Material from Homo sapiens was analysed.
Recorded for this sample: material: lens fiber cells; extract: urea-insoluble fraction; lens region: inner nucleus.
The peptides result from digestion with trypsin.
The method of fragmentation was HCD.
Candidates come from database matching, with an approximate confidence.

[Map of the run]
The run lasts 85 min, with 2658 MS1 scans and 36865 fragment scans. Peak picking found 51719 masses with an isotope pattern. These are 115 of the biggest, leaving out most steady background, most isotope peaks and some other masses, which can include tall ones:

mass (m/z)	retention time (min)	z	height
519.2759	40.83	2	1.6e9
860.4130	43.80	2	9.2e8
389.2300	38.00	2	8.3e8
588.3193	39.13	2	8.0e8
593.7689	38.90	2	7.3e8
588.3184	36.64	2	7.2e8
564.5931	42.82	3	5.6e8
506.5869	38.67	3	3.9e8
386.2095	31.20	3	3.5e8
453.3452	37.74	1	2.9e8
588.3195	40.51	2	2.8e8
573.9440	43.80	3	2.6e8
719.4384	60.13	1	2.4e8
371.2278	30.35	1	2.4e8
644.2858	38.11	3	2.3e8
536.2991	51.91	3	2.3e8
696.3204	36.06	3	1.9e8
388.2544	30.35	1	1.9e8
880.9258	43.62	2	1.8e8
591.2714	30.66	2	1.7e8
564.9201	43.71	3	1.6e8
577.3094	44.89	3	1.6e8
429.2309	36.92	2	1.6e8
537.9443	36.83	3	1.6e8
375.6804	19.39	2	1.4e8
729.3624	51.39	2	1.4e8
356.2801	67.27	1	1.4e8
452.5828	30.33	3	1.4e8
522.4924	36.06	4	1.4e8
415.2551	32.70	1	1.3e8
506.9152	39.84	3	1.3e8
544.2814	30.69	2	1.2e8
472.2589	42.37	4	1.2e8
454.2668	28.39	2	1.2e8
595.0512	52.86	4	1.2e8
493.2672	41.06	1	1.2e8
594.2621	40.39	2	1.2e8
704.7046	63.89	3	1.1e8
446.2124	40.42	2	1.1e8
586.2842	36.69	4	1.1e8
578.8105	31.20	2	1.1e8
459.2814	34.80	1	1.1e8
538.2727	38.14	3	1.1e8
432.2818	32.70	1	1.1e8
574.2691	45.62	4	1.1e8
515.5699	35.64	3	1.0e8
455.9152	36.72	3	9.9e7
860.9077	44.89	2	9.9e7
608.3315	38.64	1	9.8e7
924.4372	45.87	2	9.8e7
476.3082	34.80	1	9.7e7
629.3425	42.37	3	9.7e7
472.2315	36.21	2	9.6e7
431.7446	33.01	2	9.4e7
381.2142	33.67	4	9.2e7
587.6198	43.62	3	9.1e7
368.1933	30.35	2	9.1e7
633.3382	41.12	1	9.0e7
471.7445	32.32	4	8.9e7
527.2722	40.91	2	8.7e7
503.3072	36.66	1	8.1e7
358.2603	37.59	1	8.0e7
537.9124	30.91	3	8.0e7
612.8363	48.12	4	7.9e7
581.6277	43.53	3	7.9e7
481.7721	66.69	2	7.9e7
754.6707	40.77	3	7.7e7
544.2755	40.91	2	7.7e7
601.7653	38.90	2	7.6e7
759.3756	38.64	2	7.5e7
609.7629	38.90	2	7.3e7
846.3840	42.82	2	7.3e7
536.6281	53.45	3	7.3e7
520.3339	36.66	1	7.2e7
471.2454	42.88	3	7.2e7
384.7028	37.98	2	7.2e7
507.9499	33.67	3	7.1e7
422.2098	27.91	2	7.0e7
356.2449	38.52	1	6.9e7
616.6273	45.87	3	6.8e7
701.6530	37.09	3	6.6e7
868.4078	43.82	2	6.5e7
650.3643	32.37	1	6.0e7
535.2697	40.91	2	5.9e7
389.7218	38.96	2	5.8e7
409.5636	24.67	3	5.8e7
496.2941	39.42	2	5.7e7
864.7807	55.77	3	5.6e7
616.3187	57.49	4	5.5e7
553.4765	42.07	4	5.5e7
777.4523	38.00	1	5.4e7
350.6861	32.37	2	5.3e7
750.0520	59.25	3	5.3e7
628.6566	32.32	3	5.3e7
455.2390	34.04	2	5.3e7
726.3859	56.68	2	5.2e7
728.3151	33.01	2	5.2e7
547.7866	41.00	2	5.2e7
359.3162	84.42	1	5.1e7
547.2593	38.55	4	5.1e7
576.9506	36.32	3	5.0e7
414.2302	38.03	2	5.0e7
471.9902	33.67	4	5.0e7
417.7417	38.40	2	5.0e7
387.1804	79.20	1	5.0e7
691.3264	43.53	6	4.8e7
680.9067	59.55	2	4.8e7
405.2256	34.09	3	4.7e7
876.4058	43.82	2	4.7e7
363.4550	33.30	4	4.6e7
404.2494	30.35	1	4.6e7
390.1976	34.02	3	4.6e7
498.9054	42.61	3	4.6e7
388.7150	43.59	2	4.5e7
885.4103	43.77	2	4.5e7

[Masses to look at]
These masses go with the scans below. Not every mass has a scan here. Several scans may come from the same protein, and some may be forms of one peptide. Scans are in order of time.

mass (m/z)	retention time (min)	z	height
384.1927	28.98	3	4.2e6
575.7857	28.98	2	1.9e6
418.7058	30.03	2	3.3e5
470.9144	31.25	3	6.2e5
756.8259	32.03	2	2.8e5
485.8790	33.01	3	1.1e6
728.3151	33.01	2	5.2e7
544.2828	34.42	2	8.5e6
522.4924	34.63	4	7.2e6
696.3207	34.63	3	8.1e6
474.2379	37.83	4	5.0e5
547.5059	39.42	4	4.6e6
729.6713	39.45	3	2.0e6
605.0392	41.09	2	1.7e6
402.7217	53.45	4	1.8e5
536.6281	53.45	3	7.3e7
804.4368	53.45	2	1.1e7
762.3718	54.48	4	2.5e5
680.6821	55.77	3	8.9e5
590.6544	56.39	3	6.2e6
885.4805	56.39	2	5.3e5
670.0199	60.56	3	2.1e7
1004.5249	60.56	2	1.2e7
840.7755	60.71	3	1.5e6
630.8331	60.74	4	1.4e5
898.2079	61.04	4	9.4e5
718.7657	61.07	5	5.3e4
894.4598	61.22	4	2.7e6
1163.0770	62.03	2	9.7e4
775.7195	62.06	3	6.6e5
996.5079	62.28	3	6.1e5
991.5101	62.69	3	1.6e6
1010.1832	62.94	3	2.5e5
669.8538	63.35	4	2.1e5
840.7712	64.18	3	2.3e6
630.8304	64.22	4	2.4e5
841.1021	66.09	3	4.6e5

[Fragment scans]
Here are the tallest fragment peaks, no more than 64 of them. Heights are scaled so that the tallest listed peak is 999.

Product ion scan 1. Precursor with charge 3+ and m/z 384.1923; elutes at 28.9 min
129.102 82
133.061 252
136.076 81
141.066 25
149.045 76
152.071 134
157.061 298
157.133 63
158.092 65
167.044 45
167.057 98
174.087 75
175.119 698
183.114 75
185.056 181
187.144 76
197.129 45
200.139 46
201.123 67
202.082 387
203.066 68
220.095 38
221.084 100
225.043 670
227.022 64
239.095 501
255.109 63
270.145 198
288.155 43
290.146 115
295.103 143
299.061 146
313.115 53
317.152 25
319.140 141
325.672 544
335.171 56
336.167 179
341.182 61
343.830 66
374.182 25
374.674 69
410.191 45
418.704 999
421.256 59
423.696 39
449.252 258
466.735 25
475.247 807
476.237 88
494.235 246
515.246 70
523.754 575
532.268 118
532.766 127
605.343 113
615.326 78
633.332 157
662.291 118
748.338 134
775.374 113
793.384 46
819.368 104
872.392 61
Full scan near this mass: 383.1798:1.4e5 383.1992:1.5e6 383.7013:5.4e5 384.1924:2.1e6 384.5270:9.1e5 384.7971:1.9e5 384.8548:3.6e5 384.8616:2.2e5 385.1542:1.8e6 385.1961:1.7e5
Explained peaks: 175.119 y1 +R; 290.146 y2 +D; 494.235 y4 +GF; 325.672 y5^2+ +R; 418.704 y7^2+ +AD; 475.247 y8^2+ +L; 532.268 y9^2+ +N; 202.082 b2 +SN; 158.092 y1-17; 748.338 y6-17; 374.182 y6-18^2+; 374.674 y6-17^2+; 819.368 y7-17; 410.191 y7-17^2+; 466.735 y8-17^2+; 523.754 y9-17^2+; 185.056 b2-17; 174.087 a2; 532.766 y9^2+ isotope
Top hit: SNLADRGFDR, 0.99

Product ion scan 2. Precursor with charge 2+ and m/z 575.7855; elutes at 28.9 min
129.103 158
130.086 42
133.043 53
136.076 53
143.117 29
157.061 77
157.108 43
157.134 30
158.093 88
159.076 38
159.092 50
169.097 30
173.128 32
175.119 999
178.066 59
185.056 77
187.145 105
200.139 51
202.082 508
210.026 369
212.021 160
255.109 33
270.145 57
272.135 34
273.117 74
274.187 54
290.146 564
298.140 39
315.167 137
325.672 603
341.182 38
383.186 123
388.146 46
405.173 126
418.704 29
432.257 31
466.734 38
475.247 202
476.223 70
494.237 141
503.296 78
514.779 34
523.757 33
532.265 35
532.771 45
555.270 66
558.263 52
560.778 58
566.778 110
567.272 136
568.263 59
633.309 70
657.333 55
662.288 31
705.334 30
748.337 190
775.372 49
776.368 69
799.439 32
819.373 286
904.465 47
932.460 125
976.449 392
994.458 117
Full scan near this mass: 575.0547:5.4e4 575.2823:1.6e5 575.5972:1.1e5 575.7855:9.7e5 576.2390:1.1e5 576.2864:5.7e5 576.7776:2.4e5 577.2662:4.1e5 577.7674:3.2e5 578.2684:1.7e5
The same neutral mass as scan 1, in a different charge state and at about the same time. The peaks in common include that scan's b2, y1, y2, y4, y5^2+, y7^2+, y8^2+ and y9^2+.
Explained peaks: 175.119 y1 +R; 290.146 y2 +D; 494.237 y4 +GF; 325.672 y5^2+ +R; 383.186 y6^2+ +D; 418.704 y7^2+ +A; 475.247 y8^2+ +L; 532.265 y9^2+ +N; 202.082 b2 +SN; 315.167 b3 +L; 657.333 b6 +ADR; 976.449 b9 +GFD; 157.108 y1-18; 158.093 y1-17; 272.135 y2-18; 273.117 y2-17; 476.223 y4-18; 633.309 y5-17; 748.337 y6-17; 819.373 y7-17; 932.460 y8-17; 466.734 y8-17^2+; 523.757 y9-17^2+; 185.056 b2-17; 298.140 b3-17; 566.778 parent-18^2+; 567.272 parent-17^2+; 532.771 y9^2+ isotope
Top hit: SNLADRGFDR, 0.99

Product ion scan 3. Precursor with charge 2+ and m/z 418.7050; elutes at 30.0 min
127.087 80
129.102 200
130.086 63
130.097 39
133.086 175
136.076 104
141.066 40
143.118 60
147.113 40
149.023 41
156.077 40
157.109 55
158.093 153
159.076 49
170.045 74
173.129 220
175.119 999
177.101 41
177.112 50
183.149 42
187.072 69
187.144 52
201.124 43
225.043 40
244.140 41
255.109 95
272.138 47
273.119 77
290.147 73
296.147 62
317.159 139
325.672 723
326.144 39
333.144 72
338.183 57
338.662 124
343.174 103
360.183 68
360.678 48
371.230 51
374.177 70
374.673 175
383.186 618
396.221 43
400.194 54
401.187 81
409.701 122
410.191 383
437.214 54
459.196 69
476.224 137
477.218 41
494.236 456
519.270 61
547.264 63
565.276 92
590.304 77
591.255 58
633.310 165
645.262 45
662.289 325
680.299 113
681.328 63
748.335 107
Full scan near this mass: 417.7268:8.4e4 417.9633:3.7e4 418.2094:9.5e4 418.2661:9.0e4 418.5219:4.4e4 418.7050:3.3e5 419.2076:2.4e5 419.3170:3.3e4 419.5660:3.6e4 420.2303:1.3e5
Compared with scan 1, this peptide measures about 314.16 Da lighter. The peaks in common include that scan's y1, y2, y4 and y5^2+.
Explained peaks: 175.119 y1 +R; 290.147 y2 +D; 437.214 y3 +F; 494.236 y4 +G; 325.672 y5^2+ +R; 383.186 y6^2+ +D; 187.072 b2 +AD; 343.174 b3 +R; 400.194 b4 +G; 547.264 b5 +F; 662.289 b6 +D; 157.109 y1-18; 158.093 y1-17; 272.138 y2-18; 273.119 y2-17; 476.224 y4-18; 633.310 y5-17; 317.159 y5-17^2+; 748.335 y6-17; 374.177 y6-18^2+; 374.673 y6-17^2+; 326.144 b3-17; 645.262 b6-17; 159.076 a2; 519.270 a5; 409.701 parent-18^2+; 410.191 parent-17^2+
Top hit: ADRGFDR, 0.99

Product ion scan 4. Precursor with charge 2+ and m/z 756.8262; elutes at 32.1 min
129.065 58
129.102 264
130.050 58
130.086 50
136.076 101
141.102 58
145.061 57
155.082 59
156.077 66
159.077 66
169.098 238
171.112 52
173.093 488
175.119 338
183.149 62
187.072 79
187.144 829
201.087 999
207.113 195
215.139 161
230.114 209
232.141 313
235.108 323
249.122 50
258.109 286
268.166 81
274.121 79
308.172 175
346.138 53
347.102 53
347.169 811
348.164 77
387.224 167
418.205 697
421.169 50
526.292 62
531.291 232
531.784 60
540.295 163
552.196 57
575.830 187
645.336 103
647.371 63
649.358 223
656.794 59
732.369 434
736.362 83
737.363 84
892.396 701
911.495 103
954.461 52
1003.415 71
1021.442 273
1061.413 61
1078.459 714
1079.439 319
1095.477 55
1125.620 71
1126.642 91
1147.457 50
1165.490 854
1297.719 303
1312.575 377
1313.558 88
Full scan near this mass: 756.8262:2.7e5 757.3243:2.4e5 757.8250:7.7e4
Explained peaks: 175.119 y1 +R; 347.169 y2 +D(cam); 418.205 y3 +A; 531.291 y4 +L; 645.336 y5 +N; 732.369 y6 +S; 892.396 y7 +C(cam); 1021.442 y8 +E; 1078.459 y9 +G; 1165.490 y10 +S; 1312.575 y11 +F; 656.794 y11^2+; 201.087 b2 +AE; 1003.415 y8-18; 173.093 a2; 145.061 internal SG; 159.077 internal GE-28; 187.072 internal GE; 207.113 internal FS-28; 235.108 internal FS; 347.102 internal GEC(cam)
Top hit: AEFSGEC(cam)SNLAD(cam)R, 0.75; or other, 0.25

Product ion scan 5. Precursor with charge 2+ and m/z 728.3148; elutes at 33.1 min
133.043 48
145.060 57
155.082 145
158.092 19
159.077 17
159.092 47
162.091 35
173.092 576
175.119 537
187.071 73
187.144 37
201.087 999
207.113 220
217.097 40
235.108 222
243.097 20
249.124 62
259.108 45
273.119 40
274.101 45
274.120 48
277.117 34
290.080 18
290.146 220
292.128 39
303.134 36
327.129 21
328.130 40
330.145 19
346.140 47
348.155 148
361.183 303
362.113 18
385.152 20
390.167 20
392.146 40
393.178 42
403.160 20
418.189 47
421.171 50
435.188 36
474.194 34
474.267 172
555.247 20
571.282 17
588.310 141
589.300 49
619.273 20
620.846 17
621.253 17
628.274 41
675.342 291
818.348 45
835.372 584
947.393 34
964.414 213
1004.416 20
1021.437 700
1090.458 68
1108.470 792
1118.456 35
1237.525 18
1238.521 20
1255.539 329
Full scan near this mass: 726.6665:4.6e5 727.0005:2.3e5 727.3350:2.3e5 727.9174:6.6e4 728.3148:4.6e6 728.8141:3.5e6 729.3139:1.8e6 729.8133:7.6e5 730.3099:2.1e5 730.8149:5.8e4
Explained peaks: 175.119 y1 +R; 290.146 y2 +D; 361.183 y3 +A; 474.267 y4 +L; 588.310 y5 +N; 675.342 y6 +S; 835.372 y7 +C(cam); 418.189 y7^2+; 964.414 y8 +E; 1021.437 y9 +G; 1108.470 y10 +S; 1255.539 y11 +F; 628.274 y11^2+; 201.087 b2 +AE; 348.155 b3 +F; 435.188 b4 +S; 621.253 b6 +GE; 158.092 y1-17; 273.119 y2-17; 571.282 y5-17; 818.348 y7-17; 947.393 y8-17; 1004.416 y9-17; 1090.458 y10-18; 1237.525 y11-18; 1238.521 y11-17; 619.273 y11-18^2+; 330.145 b3-18; 474.194 b5-18; 173.092 a2; 145.060 internal SG; 159.077 internal GE-28; 187.071 internal GE; 207.113 internal FS-28; 217.097 internal FS-18; 235.108 internal FS; 249.124 internal EF-28; 259.108 internal EF-18; 274.120 internal FSG-18; 277.117 internal EF; 290.080 internal EC(cam); 292.128 internal FSG; 362.113 internal C(cam)SN; 421.171 internal EFSG; 133.043 imm. C(cam)
Top hit: AEFSGEC(cam)SNLADR, 0.99

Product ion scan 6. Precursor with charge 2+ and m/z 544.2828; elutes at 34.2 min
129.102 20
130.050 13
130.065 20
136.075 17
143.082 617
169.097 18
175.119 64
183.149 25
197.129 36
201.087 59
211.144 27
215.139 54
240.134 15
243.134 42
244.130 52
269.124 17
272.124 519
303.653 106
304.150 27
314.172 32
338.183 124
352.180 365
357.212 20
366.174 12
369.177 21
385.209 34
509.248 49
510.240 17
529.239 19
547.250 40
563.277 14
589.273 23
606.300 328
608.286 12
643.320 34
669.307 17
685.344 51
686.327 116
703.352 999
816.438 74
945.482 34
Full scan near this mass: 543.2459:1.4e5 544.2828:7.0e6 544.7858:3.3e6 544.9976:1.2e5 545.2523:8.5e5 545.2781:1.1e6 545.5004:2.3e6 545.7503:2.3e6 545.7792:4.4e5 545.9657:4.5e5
Explained peaks: 175.119 y1 +R; 338.183 y2 +Y; 509.248 y4 +GN; 606.300 y5 +P; 303.653 y5^2+; 703.352 y6 +P; 352.180 y6^2+; 816.438 y7 +L; 945.482 y8 +E; 143.082 b2 +AA; 272.124 b3 +E; 385.209 b4 +L; 589.273 y5-17; 686.327 y6-17; 244.130 a3; 357.212 a4; 183.149 internal LP-28; 201.087 internal AE; 211.144 internal LP; 215.139 internal EL-28; 243.134 internal EL; 269.124 internal PGN; 314.172 internal AEL; 366.174 internal PPGN; 529.239 internal PPGNY; 136.075 imm. Y
Top hit: AAELPPGNYR, 0.99

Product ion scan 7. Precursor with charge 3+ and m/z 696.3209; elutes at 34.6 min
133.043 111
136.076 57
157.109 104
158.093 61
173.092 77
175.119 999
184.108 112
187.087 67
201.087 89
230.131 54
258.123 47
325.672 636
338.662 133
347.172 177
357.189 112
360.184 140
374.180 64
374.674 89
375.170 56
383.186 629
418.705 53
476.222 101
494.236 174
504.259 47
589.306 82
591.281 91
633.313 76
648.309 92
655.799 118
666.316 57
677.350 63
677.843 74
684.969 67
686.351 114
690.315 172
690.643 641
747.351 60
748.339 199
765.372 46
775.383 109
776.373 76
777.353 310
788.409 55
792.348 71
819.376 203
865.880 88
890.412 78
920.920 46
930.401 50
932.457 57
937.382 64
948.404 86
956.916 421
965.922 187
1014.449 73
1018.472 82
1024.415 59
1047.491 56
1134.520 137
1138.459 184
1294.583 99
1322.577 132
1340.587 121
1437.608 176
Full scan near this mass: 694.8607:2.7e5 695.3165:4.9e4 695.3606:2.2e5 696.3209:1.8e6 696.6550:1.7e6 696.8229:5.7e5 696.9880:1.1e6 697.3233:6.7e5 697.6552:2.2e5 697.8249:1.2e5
Relative to scan 2, the neutral mass is about 936.38 Da heavier. Shared peaks include that scan's y1, y4, y5^2+, y6^2+ and y7^2+. Shifted by that mass: that scan's b2 to 1138.459 (b10 here).
Explained peaks: 175.119 y1 +R; 494.236 y4 +GFD; 325.672 y5^2+ +R; 383.186 y6^2+ +D; 418.705 y7^2+ +A; 655.799 y11^2+; 792.348 y14^2+ +SGE; 865.880 y15^2+ +F; 930.401 y16^2+ +E; 965.922 y17^2+ +A; 357.189 b3 +RAE; 504.259 b4 +F; 648.309 b6 +SG; 777.353 b7 +E; 937.382 b8 +C(cam); 1024.415 b9 +S; 1138.459 b10 +N; 1322.577 b12 +LA; 1437.608 b13 +D; 956.916 b17^2+; 157.109 y1-18; 158.093 y1-17; 476.222 y4-18; 633.313 y5-17; 747.351 y6-18; 748.339 y6-17; 374.180 y6-18^2+; 374.674 y6-17^2+; 819.376 y7-17; 932.457 y8-17; 948.404 b17-17^2+; 1294.583 a12; 690.315 parent-18^3+; 690.643 parent-17^3+; 173.092 internal AE-28; 201.087 internal AE; 133.043 imm. C(cam)
Top hit: RAEFSGEC(cam)SNLADRGFDR, 0.99

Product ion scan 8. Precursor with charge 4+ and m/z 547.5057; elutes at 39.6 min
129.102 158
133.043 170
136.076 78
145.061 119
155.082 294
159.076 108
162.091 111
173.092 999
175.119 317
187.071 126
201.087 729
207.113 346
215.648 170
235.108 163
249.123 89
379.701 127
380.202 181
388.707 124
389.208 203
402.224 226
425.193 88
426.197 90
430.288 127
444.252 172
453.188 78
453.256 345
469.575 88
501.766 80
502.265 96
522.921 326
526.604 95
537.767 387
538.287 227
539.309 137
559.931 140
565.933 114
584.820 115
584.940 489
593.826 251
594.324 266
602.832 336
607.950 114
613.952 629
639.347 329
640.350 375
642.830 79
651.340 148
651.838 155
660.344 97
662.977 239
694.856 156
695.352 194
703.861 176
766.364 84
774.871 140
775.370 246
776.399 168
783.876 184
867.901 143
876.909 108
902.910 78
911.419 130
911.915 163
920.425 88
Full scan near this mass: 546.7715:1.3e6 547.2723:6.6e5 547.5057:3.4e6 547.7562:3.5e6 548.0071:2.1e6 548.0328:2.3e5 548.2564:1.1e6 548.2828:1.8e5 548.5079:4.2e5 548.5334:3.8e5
Compared with scan 5, the neutral mass is about 731.38 Da heavier. Recurring here: scan 5's b2 and y1. Shifted by that mass, divided by the ion's charge: that scan's y7^2+ to 783.876 (y13^2+ here).
Explained peaks: 175.119 y1 +R; 430.288 y3 +RV; 215.648 y3^2+; 453.256 y7^2+; 602.832 y10^2+ +LAD; 402.224 y10^3+; 660.344 y11^2+ +N(deam); 703.861 y12^2+ +S; 469.575 y12^3+; 783.876 y13^2+ +C(cam); 522.921 y13^3+; 565.933 y14^3+ +E; 876.909 y15^2+ +G; 584.940 y15^3+; 920.425 y16^2+ +S; 613.952 y16^3+; 662.977 y17^3+ +F; 201.087 b2 +AE; 444.252 y7-18^2+; 501.766 y8-18^2+; 593.826 y10-18^2+; 594.324 y10-17^2+; 651.340 y11-18^2+; 651.838 y11-17^2+; 694.856 y12-18^2+; 695.352 y12-17^2+; 774.871 y13-18^2+; 775.370 y13-17^2+; 867.901 y15-18^2+; 911.419 y16-18^2+; 911.915 y16-17^2+; 173.092 a2; 145.061 internal SG; 159.076 internal GE-28; 187.071 internal GE; 207.113 internal FS-28; 235.108 internal FS; 133.043 imm. C(cam); 502.265 y8-18^2+ isotope
Top hit: AEFSGEC(cam)SN(deam)LADRGFDRVR, 0.98

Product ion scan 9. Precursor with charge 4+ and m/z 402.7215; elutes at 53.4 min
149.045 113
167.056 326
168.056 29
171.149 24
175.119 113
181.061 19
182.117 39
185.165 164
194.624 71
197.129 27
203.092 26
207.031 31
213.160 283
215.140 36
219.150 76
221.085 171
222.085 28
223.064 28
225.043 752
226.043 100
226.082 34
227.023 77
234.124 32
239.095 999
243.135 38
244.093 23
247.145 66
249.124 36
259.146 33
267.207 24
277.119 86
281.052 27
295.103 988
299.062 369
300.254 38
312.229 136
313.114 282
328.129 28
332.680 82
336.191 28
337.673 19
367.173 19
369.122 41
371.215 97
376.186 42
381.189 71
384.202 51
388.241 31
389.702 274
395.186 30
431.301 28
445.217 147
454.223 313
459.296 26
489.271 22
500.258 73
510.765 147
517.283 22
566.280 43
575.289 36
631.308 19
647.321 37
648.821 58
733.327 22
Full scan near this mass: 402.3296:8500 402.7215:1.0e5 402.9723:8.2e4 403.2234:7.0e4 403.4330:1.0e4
Explained peaks: 175.119 y1 +R; 388.241 y3 +GR; 194.624 y3^2+; 517.283 y4 +Q(deam); 259.146 y4^2+; 332.680 y5^2+ +F; 389.702 y6^2+ +N; 454.223 y7^2+ +E; 510.765 y8^2+ +L; 575.289 y9^2+ +E; 648.821 y10^2+ +F; 213.160 b2 +LV; 312.229 b3 +V; 459.296 b4 +F; 371.215 y3-17; 500.258 y4-17; 647.321 y5-17; 381.189 y6-17^2+; 445.217 y7-18^2+; 566.280 y9-18^2+; 185.165 a2; 431.301 a4; 376.186 internal VFE; 489.271 internal VFEL
Top hit: LVVFELENFQ(deam)GRR, 0.99

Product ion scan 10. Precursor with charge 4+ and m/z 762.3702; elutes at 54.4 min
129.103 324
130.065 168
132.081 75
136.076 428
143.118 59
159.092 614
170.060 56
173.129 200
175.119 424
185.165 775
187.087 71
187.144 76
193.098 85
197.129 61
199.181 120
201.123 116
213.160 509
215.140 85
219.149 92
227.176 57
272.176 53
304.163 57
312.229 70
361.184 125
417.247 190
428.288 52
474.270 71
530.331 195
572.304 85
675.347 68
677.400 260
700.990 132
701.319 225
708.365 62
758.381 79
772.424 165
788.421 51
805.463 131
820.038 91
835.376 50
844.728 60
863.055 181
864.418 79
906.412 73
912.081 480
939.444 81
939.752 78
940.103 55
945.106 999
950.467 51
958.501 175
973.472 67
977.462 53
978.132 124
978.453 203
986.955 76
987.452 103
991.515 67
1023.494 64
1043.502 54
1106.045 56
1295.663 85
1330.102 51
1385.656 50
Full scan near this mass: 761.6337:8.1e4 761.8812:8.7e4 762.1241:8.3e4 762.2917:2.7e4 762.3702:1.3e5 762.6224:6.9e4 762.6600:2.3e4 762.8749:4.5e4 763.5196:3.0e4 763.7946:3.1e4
Explained peaks: 175.119 y1 +R; 361.184 y3 +AD; 474.270 y4 +L; 675.347 y6 +SN; 835.376 y7 +C(cam); 213.160 b2 +LV; 312.229 b3 +V; 708.365 b12-18^2+; 185.165 a2
Top hit: LVVFELEN(deam)FQGRRAEFSGEC(cam)SNLADR with an M+2 precursor, 0.45; or LVVFELENFQ(deam)GRRAEFSGEC(cam)SNLADR with an M+2 precursor, 0.30; or LVVFELENFQGRRAEFSGEC(cam)SNLADR with an M+3 precursor, 0.10

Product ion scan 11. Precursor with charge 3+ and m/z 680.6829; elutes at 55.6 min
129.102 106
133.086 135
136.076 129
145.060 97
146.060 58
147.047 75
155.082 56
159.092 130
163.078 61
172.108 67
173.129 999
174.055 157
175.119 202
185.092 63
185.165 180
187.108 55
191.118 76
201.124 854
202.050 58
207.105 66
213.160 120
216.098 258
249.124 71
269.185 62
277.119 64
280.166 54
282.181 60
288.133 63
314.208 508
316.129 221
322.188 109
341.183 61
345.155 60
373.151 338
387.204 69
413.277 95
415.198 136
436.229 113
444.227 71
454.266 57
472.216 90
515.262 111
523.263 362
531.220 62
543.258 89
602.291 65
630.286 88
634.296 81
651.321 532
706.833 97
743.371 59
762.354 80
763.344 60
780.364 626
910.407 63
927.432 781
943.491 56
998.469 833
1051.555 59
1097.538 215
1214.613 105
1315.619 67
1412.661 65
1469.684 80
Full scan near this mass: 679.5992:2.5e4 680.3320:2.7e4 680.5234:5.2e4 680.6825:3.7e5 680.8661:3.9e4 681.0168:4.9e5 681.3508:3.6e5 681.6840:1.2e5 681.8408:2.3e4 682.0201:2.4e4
Explained peaks: 175.119 y1 +R; 322.188 y2 +F; 436.229 y3 +N; 523.263 y4 +S; 651.321 y5 +Q; 780.364 y6 +E; 927.432 y7 +F; 998.469 y8 +A; 1097.538 y9 +V; 1315.619 y10 +W(diox); 1412.661 y11 +P; 706.833 y11^2+; 1469.684 y12 +G; 201.124 b2 +SI; 314.208 b3 +I; 413.277 b4 +V; 943.491 b9; 634.296 y5-17; 762.354 y6-18; 763.344 y6-17; 910.407 y7-17; 173.129 a2; 155.082 internal GP; 185.165 internal IV-28; 187.108 internal VS; 213.160 internal IV; 216.098 internal QS; 249.124 internal FE-28; 277.119 internal FE; 288.133 internal PW(diox)-28; 316.129 internal PW(diox); 373.151 internal GPW(diox); 415.198 internal PW(diox)V; 472.216 internal GPW(diox)V; 159.092 imm. W
Top hit: SIIVSAGPW(diox)VAFEQSNFR, 0.90

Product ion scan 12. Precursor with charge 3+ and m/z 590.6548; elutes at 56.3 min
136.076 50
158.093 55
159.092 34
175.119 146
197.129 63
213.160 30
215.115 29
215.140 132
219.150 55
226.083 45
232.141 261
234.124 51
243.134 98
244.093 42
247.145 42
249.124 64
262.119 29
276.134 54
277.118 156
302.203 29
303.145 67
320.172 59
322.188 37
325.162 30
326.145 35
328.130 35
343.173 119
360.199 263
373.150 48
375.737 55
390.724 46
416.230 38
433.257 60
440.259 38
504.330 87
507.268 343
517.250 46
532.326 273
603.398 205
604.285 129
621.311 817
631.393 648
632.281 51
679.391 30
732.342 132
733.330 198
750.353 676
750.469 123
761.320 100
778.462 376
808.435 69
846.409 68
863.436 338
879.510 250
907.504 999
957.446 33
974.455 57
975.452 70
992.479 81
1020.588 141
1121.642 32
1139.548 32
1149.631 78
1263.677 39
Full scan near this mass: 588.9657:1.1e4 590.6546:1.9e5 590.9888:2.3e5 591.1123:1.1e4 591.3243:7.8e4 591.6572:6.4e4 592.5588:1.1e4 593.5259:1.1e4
Explained peaks: 175.119 y1 +R; 232.141 y2 +G; 360.199 y3 +Q; 507.268 y4 +F; 621.311 y5 +N; 750.353 y6 +E; 863.436 y7 +L; 992.479 y8 +E; 1139.548 y9 +F; 320.172 b2 +YR; 433.257 b3 +L; 532.326 b4 +V; 631.393 b5 +V; 778.462 b6 +F; 907.504 b7 +E; 1020.588 b8 +L; 1149.631 b9 +E; 1263.677 b10 +N; 158.093 y1-17; 215.115 y2-17; 343.173 y3-17; 604.285 y5-17; 732.342 y6-18; 733.330 y6-17; 846.409 y7-17; 975.452 y8-17; 303.145 b2-17; 416.230 b3-17; 504.330 a4; 603.398 a5; 750.469 a6; 879.510 a7; 1121.642 a9; 213.160 internal LV; 215.140 internal EL-28; 219.150 internal VF-28; 226.083 internal EN-18; 234.124 internal NF-28; 243.134 internal EL; 244.093 internal EN; 247.145 internal VF; 249.124 internal FE-28; 262.119 internal NF; 276.134 internal FQ; 277.118 internal FE; 136.076 imm. Y
Top hit: YRLVVFELENFQGR, 0.99

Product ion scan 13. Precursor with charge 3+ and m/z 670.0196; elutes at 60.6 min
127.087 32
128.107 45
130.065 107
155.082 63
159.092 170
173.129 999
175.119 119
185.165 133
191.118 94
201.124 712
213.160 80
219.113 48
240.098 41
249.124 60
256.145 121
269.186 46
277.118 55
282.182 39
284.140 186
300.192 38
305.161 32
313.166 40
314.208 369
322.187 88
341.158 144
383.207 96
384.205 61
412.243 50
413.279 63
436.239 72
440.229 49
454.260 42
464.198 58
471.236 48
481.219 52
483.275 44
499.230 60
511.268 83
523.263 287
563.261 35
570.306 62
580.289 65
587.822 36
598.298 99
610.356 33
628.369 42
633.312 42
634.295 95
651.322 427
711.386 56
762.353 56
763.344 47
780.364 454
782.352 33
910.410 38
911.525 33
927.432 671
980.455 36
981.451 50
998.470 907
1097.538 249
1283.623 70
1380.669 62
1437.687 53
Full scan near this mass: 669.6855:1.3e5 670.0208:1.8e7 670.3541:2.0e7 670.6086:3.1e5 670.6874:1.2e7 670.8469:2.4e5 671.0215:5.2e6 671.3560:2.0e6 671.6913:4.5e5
Compared with scan 11, this peptide measures about 31.99 Da lighter. Recurring here: that scan's y1, y2, y4, y5, y6, y7, y8 and y9. Shifted by that mass: that scan's y10 to 1283.623, y11 to 1380.669, y12 to 1437.687.
Explained peaks: 175.119 y1 +R; 322.187 y2 +F; 523.263 y4 +SN; 651.322 y5 +Q; 780.364 y6 +E; 927.432 y7 +F; 998.470 y8 +A; 1097.538 y9 +V; 1283.623 y10 +W; 1380.669 y11 +P; 1437.687 y12 +G; 201.124 b2 +SI; 314.208 b3 +I; 413.279 b4 +V; 628.369 b7 +SAG; 305.161 y2-17; 633.312 y5-18; 634.295 y5-17; 762.353 y6-18; 763.344 y6-17; 910.410 y7-17; 980.455 y8-18; 981.451 y8-17; 610.356 b7-18; 173.129 a2; 127.087 internal GP-28; 155.082 internal GP; 185.165 internal IV-28; 191.118 internal AF-28; 213.160 internal IV; 219.113 internal AF; 249.124 internal FE-28; 256.145 internal PW-28; 277.118 internal FE; 282.182 internal IVS-18; 284.140 internal PW; 300.192 internal IVS; 383.207 internal PWV; 440.229 internal GPWV; 159.092 imm. W
Top hit: SIIVSAGPWVAFEQSNFR, 0.99

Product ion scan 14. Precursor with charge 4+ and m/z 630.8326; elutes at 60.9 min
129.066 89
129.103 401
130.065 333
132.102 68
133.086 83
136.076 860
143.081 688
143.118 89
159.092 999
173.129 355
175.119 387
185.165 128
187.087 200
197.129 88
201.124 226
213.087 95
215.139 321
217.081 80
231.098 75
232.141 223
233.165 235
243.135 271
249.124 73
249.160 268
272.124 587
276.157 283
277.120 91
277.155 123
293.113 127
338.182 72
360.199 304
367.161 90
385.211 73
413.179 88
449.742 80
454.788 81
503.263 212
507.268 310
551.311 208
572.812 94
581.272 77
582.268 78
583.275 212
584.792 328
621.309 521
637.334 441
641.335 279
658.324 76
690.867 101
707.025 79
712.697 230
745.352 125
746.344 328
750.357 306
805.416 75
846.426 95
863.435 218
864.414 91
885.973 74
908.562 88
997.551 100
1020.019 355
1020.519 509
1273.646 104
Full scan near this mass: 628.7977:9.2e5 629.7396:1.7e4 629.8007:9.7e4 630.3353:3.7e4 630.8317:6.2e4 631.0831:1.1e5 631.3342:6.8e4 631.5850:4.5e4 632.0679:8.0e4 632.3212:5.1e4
Compared with scan 12, the neutral mass is about 750.36 Da heavier. Recurring here: that scan's y1, y2, y3, y4, y5, y6 and y7.
Explained peaks: 175.119 y1 +R; 232.141 y2 +G; 360.199 y3 +Q; 507.268 y4 +F; 621.309 y5 +N; 750.357 y6 +E; 863.435 y7 +L; 1020.019 y17^2+; 712.697 y18^3+ +P; 143.081 b2 +AA; 272.124 b3 +E; 385.211 b4 +L; 885.973 b16^2+; 367.161 internal PPGN(deam); 136.076 imm. Y; 1020.519 y17^2+ isotope
Top hit: AAELPPGN(deam)YRLVVFELENFQGR, 0.90

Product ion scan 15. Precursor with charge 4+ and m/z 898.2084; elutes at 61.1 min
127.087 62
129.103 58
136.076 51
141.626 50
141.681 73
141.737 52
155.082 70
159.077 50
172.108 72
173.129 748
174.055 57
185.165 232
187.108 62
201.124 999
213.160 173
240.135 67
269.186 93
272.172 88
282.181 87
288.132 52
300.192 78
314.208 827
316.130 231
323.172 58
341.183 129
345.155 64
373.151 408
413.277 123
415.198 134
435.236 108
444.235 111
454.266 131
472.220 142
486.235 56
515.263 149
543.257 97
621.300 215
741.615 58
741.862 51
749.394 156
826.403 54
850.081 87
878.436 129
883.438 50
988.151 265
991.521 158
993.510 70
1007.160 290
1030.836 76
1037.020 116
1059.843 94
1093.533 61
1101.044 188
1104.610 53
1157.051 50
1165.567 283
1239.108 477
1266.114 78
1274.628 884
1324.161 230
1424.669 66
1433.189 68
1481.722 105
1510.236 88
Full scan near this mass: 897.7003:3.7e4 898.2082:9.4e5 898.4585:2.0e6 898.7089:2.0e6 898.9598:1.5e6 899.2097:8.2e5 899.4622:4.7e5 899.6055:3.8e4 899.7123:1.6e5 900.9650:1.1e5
Compared with scan 11, the neutral mass is about 1549.78 Da heavier. The peaks in common include that scan's b2, b3 and b4. Shifted by that mass, divided by the ion's charge: scan 11's y11^2+ to 1481.722 (y24^2+ here).
Explained peaks: 272.172 y2 +PR; 435.236 y3 +Y; 621.300 y5 +GE; 749.394 y6 +K; 878.436 y7 +E; 991.521 y8 +L; 1104.610 y9 +I; 993.510 y16^2+; 1037.020 y17^2+ +S; 1101.044 y18^2+ +Q; 1165.567 y19^2+ +E; 1239.108 y20^2+ +F; 826.403 y20^3+; 1274.628 y21^2+ +A; 850.081 y21^3+; 1324.161 y22^2+ +V; 1433.189 y23^2+ +W(diox); 1481.722 y24^2+ +P; 988.151 y24^3+; 1510.236 y25^2+ +G; 1007.160 y25^3+; 1030.836 y26^3+ +A; 1059.843 y27^3+ +S; 201.124 b2 +SI; 314.208 b3 +I; 413.277 b4 +V; 1157.051 y19-17^2+; 1266.114 y21-17^2+; 1424.669 y23-17^2+; 173.129 a2; 127.087 internal GP-28; 155.082 internal GP; 159.077 internal SA; 185.165 internal IV-28; 187.108 internal VS; 213.160 internal IV; 282.181 internal IVS-18; 300.192 internal IVS; 316.130 internal PW(diox); 373.151 internal GPW(diox); 415.198 internal PW(diox)V; 472.220 internal GPW(diox)V; 486.235 internal PW(diox)VA; 136.076 imm. Y
Top hit: SIIVSAGPW(diox)VAFEQSNFRGEMFILEKGEYPR, 0.90

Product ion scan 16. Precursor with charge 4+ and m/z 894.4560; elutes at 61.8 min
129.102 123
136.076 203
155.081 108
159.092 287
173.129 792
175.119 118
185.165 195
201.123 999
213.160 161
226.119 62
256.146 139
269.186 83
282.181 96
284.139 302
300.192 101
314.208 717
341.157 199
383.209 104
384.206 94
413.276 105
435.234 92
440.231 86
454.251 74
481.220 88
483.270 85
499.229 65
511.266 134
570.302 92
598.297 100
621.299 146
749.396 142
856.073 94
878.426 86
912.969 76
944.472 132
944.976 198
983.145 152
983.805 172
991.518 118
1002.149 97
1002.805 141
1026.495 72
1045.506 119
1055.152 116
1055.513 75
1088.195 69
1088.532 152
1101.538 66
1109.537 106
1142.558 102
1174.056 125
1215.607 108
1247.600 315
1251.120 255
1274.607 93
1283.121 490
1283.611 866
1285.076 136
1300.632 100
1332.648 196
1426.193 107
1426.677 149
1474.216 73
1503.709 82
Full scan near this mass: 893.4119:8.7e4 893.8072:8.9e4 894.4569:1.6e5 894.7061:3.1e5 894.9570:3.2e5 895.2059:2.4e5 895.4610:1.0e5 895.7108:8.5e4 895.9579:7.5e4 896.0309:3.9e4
Against scan 15, this peptide measures about 15.01 Da lighter. Shared peaks include scan 15's b2, b3, b4, y3, y5, y6, y7 and y8. Shifted by that mass, divided by the ion's charge: scan 15's y24^2+ to 1474.216, y24^3+ to 983.145, y25^3+ to 1002.149.
Explained peaks: 175.119 y1 +R; 435.234 y3 +YP; 621.299 y5 +GE; 749.396 y6 +K; 878.426 y7 +E; 991.518 y8 +L; 944.472 y15^2+; 1045.506 y17^2+ +SN(deam); 1109.537 y18^2+ +Q; 1174.056 y19^2+ +E; 1247.600 y20^2+ +F; 1283.121 y21^2+ +A; 1332.648 y22^2+ +V; 1474.216 y24^2+ +PW; 983.145 y24^3+; 1002.149 y25^3+ +G; 201.123 b2 +SI; 314.208 b3 +I; 413.276 b4 +V; 1274.607 y21-17^2+; 1283.611 b23-18^2+; 173.129 a2; 155.081 internal GP; 185.165 internal IV-28; 213.160 internal IV; 226.119 internal AGP; 256.146 internal PW-28; 282.181 internal IVS-18; 284.139 internal PW; 300.192 internal IVS; 383.209 internal PWV; 440.231 internal GPWV; 136.076 imm. Y; 159.092 imm. W; 944.976 y15^2+ isotope
Top hit: SIIVSAGPWVAFEQSN(deam)FRGEM(ox)FILEKGEYPR, 0.90

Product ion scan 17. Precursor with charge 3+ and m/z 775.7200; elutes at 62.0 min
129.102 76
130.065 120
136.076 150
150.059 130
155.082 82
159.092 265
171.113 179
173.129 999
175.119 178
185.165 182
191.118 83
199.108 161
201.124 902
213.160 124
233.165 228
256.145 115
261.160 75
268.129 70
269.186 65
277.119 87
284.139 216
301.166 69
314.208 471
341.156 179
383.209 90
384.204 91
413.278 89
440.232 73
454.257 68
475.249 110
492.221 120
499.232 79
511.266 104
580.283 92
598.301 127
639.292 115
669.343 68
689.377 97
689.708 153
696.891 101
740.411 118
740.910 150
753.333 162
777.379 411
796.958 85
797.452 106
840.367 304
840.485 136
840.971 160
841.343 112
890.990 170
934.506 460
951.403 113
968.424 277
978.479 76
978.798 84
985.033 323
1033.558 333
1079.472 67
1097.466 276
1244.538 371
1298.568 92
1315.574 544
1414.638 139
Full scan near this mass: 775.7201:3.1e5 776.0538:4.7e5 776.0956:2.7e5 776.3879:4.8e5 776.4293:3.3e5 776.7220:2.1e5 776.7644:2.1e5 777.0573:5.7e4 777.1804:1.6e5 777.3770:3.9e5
Relative to scan 13, this peptide measures about 317.10 Da heavier. The peaks in common include scan 13's b2, b3 and b4. Moved by the same mass: that scan's y1 to 492.221 (y4 here), y2 to 639.292 (y5 here), y4 to 840.367 (y7 here), y5 to 968.424 (y8 here), y6 to 1097.466 (y9 here).
Explained peaks: 150.059 y1 +M; 492.221 y4 +RGE; 639.292 y5 +F; 753.333 y6 +N; 840.367 y7 +S; 968.424 y8 +Q; 1097.466 y9 +E; 1244.538 y10 +F; 1315.574 y11 +A; 1414.638 y12 +V; 201.124 b2 +SI; 314.208 b3 +I; 413.278 b4 +V; 951.403 y8-17; 173.129 a2; 155.082 internal GP; 171.113 internal VA; 185.165 internal IV-28; 213.160 internal IV; 256.145 internal PW-28; 277.119 internal FE; 284.139 internal PW; 383.209 internal PWV; 440.232 internal GPWV; 159.092 imm. W
Top hit: SIIVSAGPWVAFEQSNFRGEM, 0.99

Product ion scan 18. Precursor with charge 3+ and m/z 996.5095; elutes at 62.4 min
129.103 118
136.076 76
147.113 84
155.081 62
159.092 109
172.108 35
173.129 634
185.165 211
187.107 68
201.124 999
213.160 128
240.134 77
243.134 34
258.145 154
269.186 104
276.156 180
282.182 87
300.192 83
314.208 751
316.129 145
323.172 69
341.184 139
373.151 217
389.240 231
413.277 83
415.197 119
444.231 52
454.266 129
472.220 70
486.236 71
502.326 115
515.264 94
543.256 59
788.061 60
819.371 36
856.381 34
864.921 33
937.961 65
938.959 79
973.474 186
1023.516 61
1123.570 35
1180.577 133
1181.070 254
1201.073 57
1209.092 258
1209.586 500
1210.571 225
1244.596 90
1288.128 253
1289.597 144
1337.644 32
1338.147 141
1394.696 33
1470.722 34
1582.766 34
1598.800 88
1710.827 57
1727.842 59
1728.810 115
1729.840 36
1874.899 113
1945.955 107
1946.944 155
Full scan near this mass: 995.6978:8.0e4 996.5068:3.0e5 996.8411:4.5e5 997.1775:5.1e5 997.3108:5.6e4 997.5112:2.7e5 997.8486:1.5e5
Compared with scan 15, the neutral mass is about 602.30 Da lighter. Shared peaks include scan 15's b2, b3 and b4. Moved by the same mass, divided by the ion's charge: scan 15's y20^2+ to 937.961 (y15^2+ here), y21^2+ to 973.474 (y16^2+ here), y24^2+ to 1180.577 (y19^2+ here), y25^2+ to 1209.092 (y20^2+ here).
Explained peaks: 147.113 y1 +K; 276.156 y2 +E; 389.240 y3 +L; 502.326 y4 +I; 1470.722 y12; 1598.800 y13 +Q; 1727.842 y14 +E; 1874.899 y15 +F; 937.961 y15^2+; 1945.955 y16 +A; 973.474 y16^2+; 1180.577 y19^2+ +PW(diox)V; 1209.092 y20^2+ +G; 1244.596 y21^2+ +A; 1288.128 y22^2+ +S; 1337.644 y23^2+ +V; 201.124 b2 +SI; 314.208 b3 +I; 413.277 b4 +V; 129.103 y1-18; 258.145 y2-18; 1710.827 y14-17; 173.129 a2; 155.081 internal GP; 185.165 internal IV-28; 187.107 internal VS; 213.160 internal IV; 243.134 internal LE; 282.182 internal IVS-18; 300.192 internal IVS; 316.129 internal PW(diox); 373.151 internal GPW(diox); 415.197 internal PW(diox)V; 472.220 internal GPW(diox)V; 486.236 internal PW(diox)VA; 159.092 imm. W; 1181.070 y19^2+ isotope; 1209.586 y20^2+ isotope; 1946.944 y16 isotope
Top hit: SIIVSAGPW(diox)VAFEQSNFRGEMFILEK, 0.85; or other, 0.15

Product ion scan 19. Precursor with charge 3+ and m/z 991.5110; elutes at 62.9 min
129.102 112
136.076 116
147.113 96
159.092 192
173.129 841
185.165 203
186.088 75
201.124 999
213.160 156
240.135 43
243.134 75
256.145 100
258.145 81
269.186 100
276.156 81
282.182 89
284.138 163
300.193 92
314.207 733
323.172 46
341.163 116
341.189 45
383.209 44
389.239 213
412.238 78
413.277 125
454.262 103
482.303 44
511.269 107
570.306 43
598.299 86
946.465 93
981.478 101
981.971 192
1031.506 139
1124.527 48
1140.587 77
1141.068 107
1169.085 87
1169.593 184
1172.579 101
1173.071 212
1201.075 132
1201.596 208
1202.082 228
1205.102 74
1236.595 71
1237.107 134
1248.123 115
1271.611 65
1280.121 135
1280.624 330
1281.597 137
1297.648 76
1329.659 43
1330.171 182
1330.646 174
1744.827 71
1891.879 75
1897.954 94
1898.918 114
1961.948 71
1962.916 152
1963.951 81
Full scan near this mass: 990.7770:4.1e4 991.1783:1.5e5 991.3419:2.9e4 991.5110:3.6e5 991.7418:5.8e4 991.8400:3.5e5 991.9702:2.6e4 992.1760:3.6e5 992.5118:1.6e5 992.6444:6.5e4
Explained peaks: 147.113 y1 +K; 276.156 y2 +E; 389.239 y3 +L; 1744.827 y14; 1891.879 y15 +F; 946.465 y15^2+; 1962.916 y16 +A; 981.971 y16^2+; 1031.506 y17^2+ +V; 1124.527 y18^2+ +W; 1173.071 y19^2+ +P; 1201.596 y20^2+ +G; 1237.107 y21^2+ +A; 1280.624 y22^2+ +S; 1330.171 y23^2+ +V; 201.124 b2 +SI; 314.207 b3 +I; 413.277 b4 +V; 129.102 y1-18; 258.145 y2-18; 1141.068 y19-64^2+; 1205.102 y21-64^2+; 1271.611 y22-18^2+; 482.303 b5-18; 173.129 a2; 185.165 internal IV-28; 213.160 internal IV; 243.134 internal LE; 256.145 internal PW-28; 282.182 internal IVS-18; 284.138 internal PW; 300.193 internal IVS; 341.163 internal GPW; 383.209 internal PWV; 159.092 imm. W
Top hit: SIIVSAGPWVAFEQ(deam)SNFRGEM(ox)FILEK, 0.50; or SIIVSAGPWVAFEQSN(deam)FRGEM(ox)FILEK, 0.45

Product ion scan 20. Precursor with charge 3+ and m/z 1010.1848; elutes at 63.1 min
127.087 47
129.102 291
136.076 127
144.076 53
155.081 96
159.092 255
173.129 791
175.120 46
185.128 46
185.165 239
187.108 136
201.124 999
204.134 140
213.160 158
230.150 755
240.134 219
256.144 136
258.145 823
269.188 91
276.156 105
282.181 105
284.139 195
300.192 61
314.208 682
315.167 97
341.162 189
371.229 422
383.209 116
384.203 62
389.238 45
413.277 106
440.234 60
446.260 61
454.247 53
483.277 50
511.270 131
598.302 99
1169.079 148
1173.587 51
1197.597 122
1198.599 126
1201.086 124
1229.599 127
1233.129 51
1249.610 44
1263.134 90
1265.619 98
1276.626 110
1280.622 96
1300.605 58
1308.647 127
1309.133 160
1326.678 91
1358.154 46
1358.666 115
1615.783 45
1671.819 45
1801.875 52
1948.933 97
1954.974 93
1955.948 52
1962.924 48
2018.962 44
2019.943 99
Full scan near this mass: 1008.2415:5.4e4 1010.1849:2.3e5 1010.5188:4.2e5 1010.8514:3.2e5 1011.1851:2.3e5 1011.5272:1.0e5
Explained peaks: 276.156 y2 +EK; 389.238 y3 +L; 1671.819 y13; 2018.962 y16 +AFE; 1201.086 y19^2+ +PWV; 1229.599 y20^2+ +G; 1358.154 y23^2+ +VSA; 201.124 b2 +SI; 314.208 b3 +I; 413.277 b4 +V; 129.102 y1-18; 258.145 y2-18; 371.229 y3-18; 1954.974 y16-64; 1197.597 y20-64^2+; 173.129 a2; 127.087 internal GP-28; 155.081 internal GP; 185.165 internal IV-28; 187.108 internal VS; 213.160 internal IV; 256.144 internal PW-28; 282.181 internal IVS-18; 284.139 internal PW; 300.192 internal IVS; 315.167 internal VSAG; 341.162 internal GPW; 383.209 internal PWV; 454.247 internal PWVA; 159.092 imm. W; 1358.666 y23^2+ isotope
Top hit: SIIVSAGPWVAFEQSNFRGE(cam)M(ox)FILEK, 0.20; or SIIVSAGPWVAFEQSNFRGEM(ox)FILEK(cam), 0.10; or other, 0.70

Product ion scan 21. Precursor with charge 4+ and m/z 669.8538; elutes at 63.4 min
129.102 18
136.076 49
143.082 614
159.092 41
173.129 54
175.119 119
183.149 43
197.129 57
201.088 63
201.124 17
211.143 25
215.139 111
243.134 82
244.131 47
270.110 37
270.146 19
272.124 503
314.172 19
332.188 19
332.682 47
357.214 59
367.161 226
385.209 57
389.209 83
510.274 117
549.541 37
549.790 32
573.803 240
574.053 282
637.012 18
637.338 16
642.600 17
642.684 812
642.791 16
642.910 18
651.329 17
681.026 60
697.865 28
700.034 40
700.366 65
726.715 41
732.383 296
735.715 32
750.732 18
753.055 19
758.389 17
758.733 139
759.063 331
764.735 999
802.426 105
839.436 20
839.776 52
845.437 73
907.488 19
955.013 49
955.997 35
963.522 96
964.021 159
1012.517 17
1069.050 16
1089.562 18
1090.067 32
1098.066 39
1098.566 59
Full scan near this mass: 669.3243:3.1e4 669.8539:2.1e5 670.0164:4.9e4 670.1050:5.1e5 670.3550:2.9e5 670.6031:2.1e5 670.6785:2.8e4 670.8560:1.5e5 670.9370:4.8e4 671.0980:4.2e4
Compared with scan 14, this peptide measures about 156.08 Da heavier. Recurring here: that scan's b2, b3, b4 and y1. Shifted by that mass, divided by the ion's charge: that scan's y17^2+ to 1098.066 (y18^2+ here), y18^3+ to 764.735 (y19^3+ here).
Explained peaks: 175.119 y1 +R; 332.188 y5^2+; 389.209 y6^2+ +N; 510.274 y8^2+ +LE; 697.865 y11^2+ +VFE; 963.522 y15^2+; 642.684 y15^3+; 681.026 y16^3+ +N(deam); 700.034 y17^3+ +G; 1098.066 y18^2+ +P; 732.383 y18^3+; 764.735 y19^3+ +P; 802.426 y20^3+ +L; 845.437 y21^3+ +E; 143.082 b2 +AA; 272.124 b3 +E; 385.209 b4 +L; 955.013 y15-17^2+; 1012.517 y16-17^2+; 1089.562 y18-17^2+; 244.131 a3; 357.214 a4; 183.149 internal LP-28; 201.088 internal AE; 211.143 internal LP; 215.139 internal EL-28; 243.134 internal EL; 270.110 internal PGN(deam); 314.172 internal AEL; 367.161 internal PPGN(deam); 136.076 imm. Y; 700.366 y17^3+ isotope; 964.021 y15^2+ isotope; 1090.067 y18-17^2+ isotope; 1098.566 y18^2+ isotope
Top hit: AAELPPGN(deam)YRLVVFELENFQGRR, 0.90

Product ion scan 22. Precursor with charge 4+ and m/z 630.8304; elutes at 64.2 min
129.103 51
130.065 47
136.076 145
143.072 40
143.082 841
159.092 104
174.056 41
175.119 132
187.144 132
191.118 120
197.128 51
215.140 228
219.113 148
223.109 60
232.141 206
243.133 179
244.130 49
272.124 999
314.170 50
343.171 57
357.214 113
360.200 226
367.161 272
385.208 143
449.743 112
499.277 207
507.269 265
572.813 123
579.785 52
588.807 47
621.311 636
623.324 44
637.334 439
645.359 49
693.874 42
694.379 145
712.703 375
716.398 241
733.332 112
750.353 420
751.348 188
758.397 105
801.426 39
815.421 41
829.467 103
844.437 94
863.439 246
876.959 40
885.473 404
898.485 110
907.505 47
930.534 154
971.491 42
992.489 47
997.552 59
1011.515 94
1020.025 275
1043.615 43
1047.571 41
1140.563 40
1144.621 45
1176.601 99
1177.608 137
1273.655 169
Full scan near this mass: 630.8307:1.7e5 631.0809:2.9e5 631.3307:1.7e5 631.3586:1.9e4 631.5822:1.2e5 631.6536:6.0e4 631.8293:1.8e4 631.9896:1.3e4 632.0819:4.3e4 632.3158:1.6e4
Same precursor as scan 14, but 3 min later. The peaks in common include that scan's y2, y3, y4, y5, y6, y7, y17^2+ and y18^3+.
Explained peaks: 175.119 y1 +R; 232.141 y2 +G; 360.200 y3 +Q; 507.269 y4 +F; 621.311 y5 +N; 750.353 y6 +E; 863.439 y7 +L; 992.489 y8 +E; 885.473 y14^2+; 971.491 y16^2+ +GN(deam); 1020.025 y17^2+ +P; 712.703 y18^3+ +P; 143.082 b2 +AA; 272.124 b3 +E; 385.208 b4 +L; 343.171 y3-17; 733.332 y6-17; 1011.515 y17-17^2+; 244.130 a3; 357.214 a4; 215.140 internal EL-28; 243.133 internal EL; 314.170 internal AEL; 367.161 internal PPGN(deam); 136.076 imm. Y
Top hit: AAELPPGN(deam)YRLVVFELENFQGR, 0.98

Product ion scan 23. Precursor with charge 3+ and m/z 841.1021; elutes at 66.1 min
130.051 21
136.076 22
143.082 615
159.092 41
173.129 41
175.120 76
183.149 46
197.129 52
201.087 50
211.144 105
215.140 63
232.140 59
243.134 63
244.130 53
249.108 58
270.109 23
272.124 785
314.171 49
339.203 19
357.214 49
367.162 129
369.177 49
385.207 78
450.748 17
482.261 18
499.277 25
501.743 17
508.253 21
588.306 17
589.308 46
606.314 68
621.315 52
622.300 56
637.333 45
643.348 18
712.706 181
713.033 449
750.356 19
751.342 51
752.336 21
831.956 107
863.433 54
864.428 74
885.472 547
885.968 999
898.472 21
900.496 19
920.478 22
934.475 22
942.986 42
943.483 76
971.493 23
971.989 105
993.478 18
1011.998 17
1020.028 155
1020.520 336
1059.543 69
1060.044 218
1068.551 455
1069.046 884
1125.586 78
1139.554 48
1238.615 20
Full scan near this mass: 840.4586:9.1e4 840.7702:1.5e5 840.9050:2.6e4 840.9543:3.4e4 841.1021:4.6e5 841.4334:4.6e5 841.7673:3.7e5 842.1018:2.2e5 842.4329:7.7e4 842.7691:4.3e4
Against scan 14, the neutral mass is about 0.98 Da heavier. Shared peaks include scan 14's b2, b3, b4, b16^2+, y1 and y2. Shifted by that mass, divided by the ion's charge: that scan's y4 to 508.253, y5 to 622.300, y6 to 751.342, y7 to 864.428, y17^2+ to 1020.520.
Explained peaks: 175.120 y1 +R; 232.140 y2 +G; 508.253 y4 +FQ(deam); 622.300 y5 +N; 751.342 y6 +E; 864.428 y7 +L; 993.478 y8 +E; 943.483 y15^2+; 971.989 y16^2+ +G; 1020.520 y17^2+ +P; 1069.046 y18^2+ +P; 1125.586 y19^2+ +L; 143.082 b2 +AA; 272.124 b3 +E; 385.207 b4 +L; 482.261 b5 +P; 885.968 b16^2+; 367.162 y6-18^2+; 934.475 y15-18^2+; 1011.998 y17-17^2+; 1060.044 y18-18^2+; 244.130 a3; 357.214 a4; 183.149 internal LP-28; 201.087 internal AE; 211.144 internal LP; 215.140 internal EL-28; 243.134 internal EL; 270.109 internal PGN(deam); 314.171 internal AEL; 136.076 imm. Y
Top hit: AAELPPGN(deam)YRLVVFELENFQ(deam)GR, 0.60; or AAELPPGN(deam)YRLVVFELENFQGR with an M+1 precursor, 0.30

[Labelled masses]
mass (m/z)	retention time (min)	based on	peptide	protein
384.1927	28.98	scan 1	SNLADRGFDR	CRYBB1
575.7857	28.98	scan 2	SNLADRGFDR	CRYBB1
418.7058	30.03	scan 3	ADRGFDR	CRYBB1
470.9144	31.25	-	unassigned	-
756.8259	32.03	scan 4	AEFSGEC(cam)SNLAD(cam)R (uncertain)	CRYBB1, if the peptide is right
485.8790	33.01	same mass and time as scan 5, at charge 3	AEFSGEC(cam)SNLADR	CRYBB1
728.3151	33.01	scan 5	AEFSGEC(cam)SNLADR	CRYBB1
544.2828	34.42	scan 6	AAELPPGNYR	CRYBB1
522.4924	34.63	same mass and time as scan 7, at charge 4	RAEFSGEC(cam)SNLADRGFDR	CRYBB1
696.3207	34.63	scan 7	RAEFSGEC(cam)SNLADRGFDR	CRYBB1
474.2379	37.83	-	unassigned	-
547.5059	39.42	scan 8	AEFSGEC(cam)SN(deam)LADRGFDRVR	CRYBB1
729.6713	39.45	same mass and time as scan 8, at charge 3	AEFSGEC(cam)SN(deam)LADRGFDRVR	CRYBB1
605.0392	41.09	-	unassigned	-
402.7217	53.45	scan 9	LVVFELENFQ(deam)GRR	CRYBB1
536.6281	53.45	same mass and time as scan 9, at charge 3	LVVFELENFQ(deam)GRR	CRYBB1
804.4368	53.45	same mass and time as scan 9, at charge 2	LVVFELENFQ(deam)GRR	CRYBB1
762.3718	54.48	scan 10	LVVFELEN(deam)FQGRRAEFSGEC(cam)SNLADR with an M+2 precursor (uncertain)	CRYBB1
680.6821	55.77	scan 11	SIIVSAGPW(diox)VAFEQSNFR	CRYBB1
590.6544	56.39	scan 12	YRLVVFELENFQGR	CRYBB1
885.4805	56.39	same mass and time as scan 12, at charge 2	YRLVVFELENFQGR	CRYBB1
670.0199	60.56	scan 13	SIIVSAGPWVAFEQSNFR	CRYBB1
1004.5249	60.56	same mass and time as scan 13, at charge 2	SIIVSAGPWVAFEQSNFR	CRYBB1
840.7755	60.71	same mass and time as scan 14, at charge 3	AAELPPGN(deam)YRLVVFELENFQGR	CRYBB1
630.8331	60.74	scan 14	AAELPPGN(deam)YRLVVFELENFQGR	CRYBB1
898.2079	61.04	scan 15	SIIVSAGPW(diox)VAFEQSNFRGEMFILEKGEYPR	CRYBB1
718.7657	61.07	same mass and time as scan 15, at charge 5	SIIVSAGPW(diox)VAFEQSNFRGEMFILEKGEYPR	CRYBB1
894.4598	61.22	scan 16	SIIVSAGPWVAFEQSN(deam)FRGEM(ox)FILEKGEYPR	CRYBB1
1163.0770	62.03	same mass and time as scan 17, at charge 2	SIIVSAGPWVAFEQSNFRGEM	CRYBB1
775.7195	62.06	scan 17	SIIVSAGPWVAFEQSNFRGEM	CRYBB1
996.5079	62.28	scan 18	SIIVSAGPW(diox)VAFEQSNFRGEMFILEK	CRYBB1
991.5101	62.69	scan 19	SIIVSAGPWVAFEQ(deam)SNFRGEM(ox)FILEK (site uncertain)	CRYBB1
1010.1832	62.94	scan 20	SIIVSAGPWVAFEQSNFRGE(cam)M(ox)FILEK (only a guess)	CRYBB1, if the peptide is right
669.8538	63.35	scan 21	AAELPPGN(deam)YRLVVFELENFQGRR	CRYBB1
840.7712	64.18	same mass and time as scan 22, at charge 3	AAELPPGN(deam)YRLVVFELENFQGR	CRYBB1
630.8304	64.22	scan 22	AAELPPGN(deam)YRLVVFELENFQGR	CRYBB1
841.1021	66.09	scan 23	AAELPPGN(deam)YRLVVFELENFQ(deam)GR (uncertain)	CRYBB1

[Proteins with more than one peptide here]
- Scans 1, 2, 3, 5, 6, 7, 8, 9, 10, 11, 12, 13, 14, 15, 16, 17, 18, 19, 21, 22 and 23: 15 peptides of Beta-crystallin B1 (CRYBB1, P53674). These scans cover residues 51-123 of its 252 residues. Scans 4 and 20 may belong here too.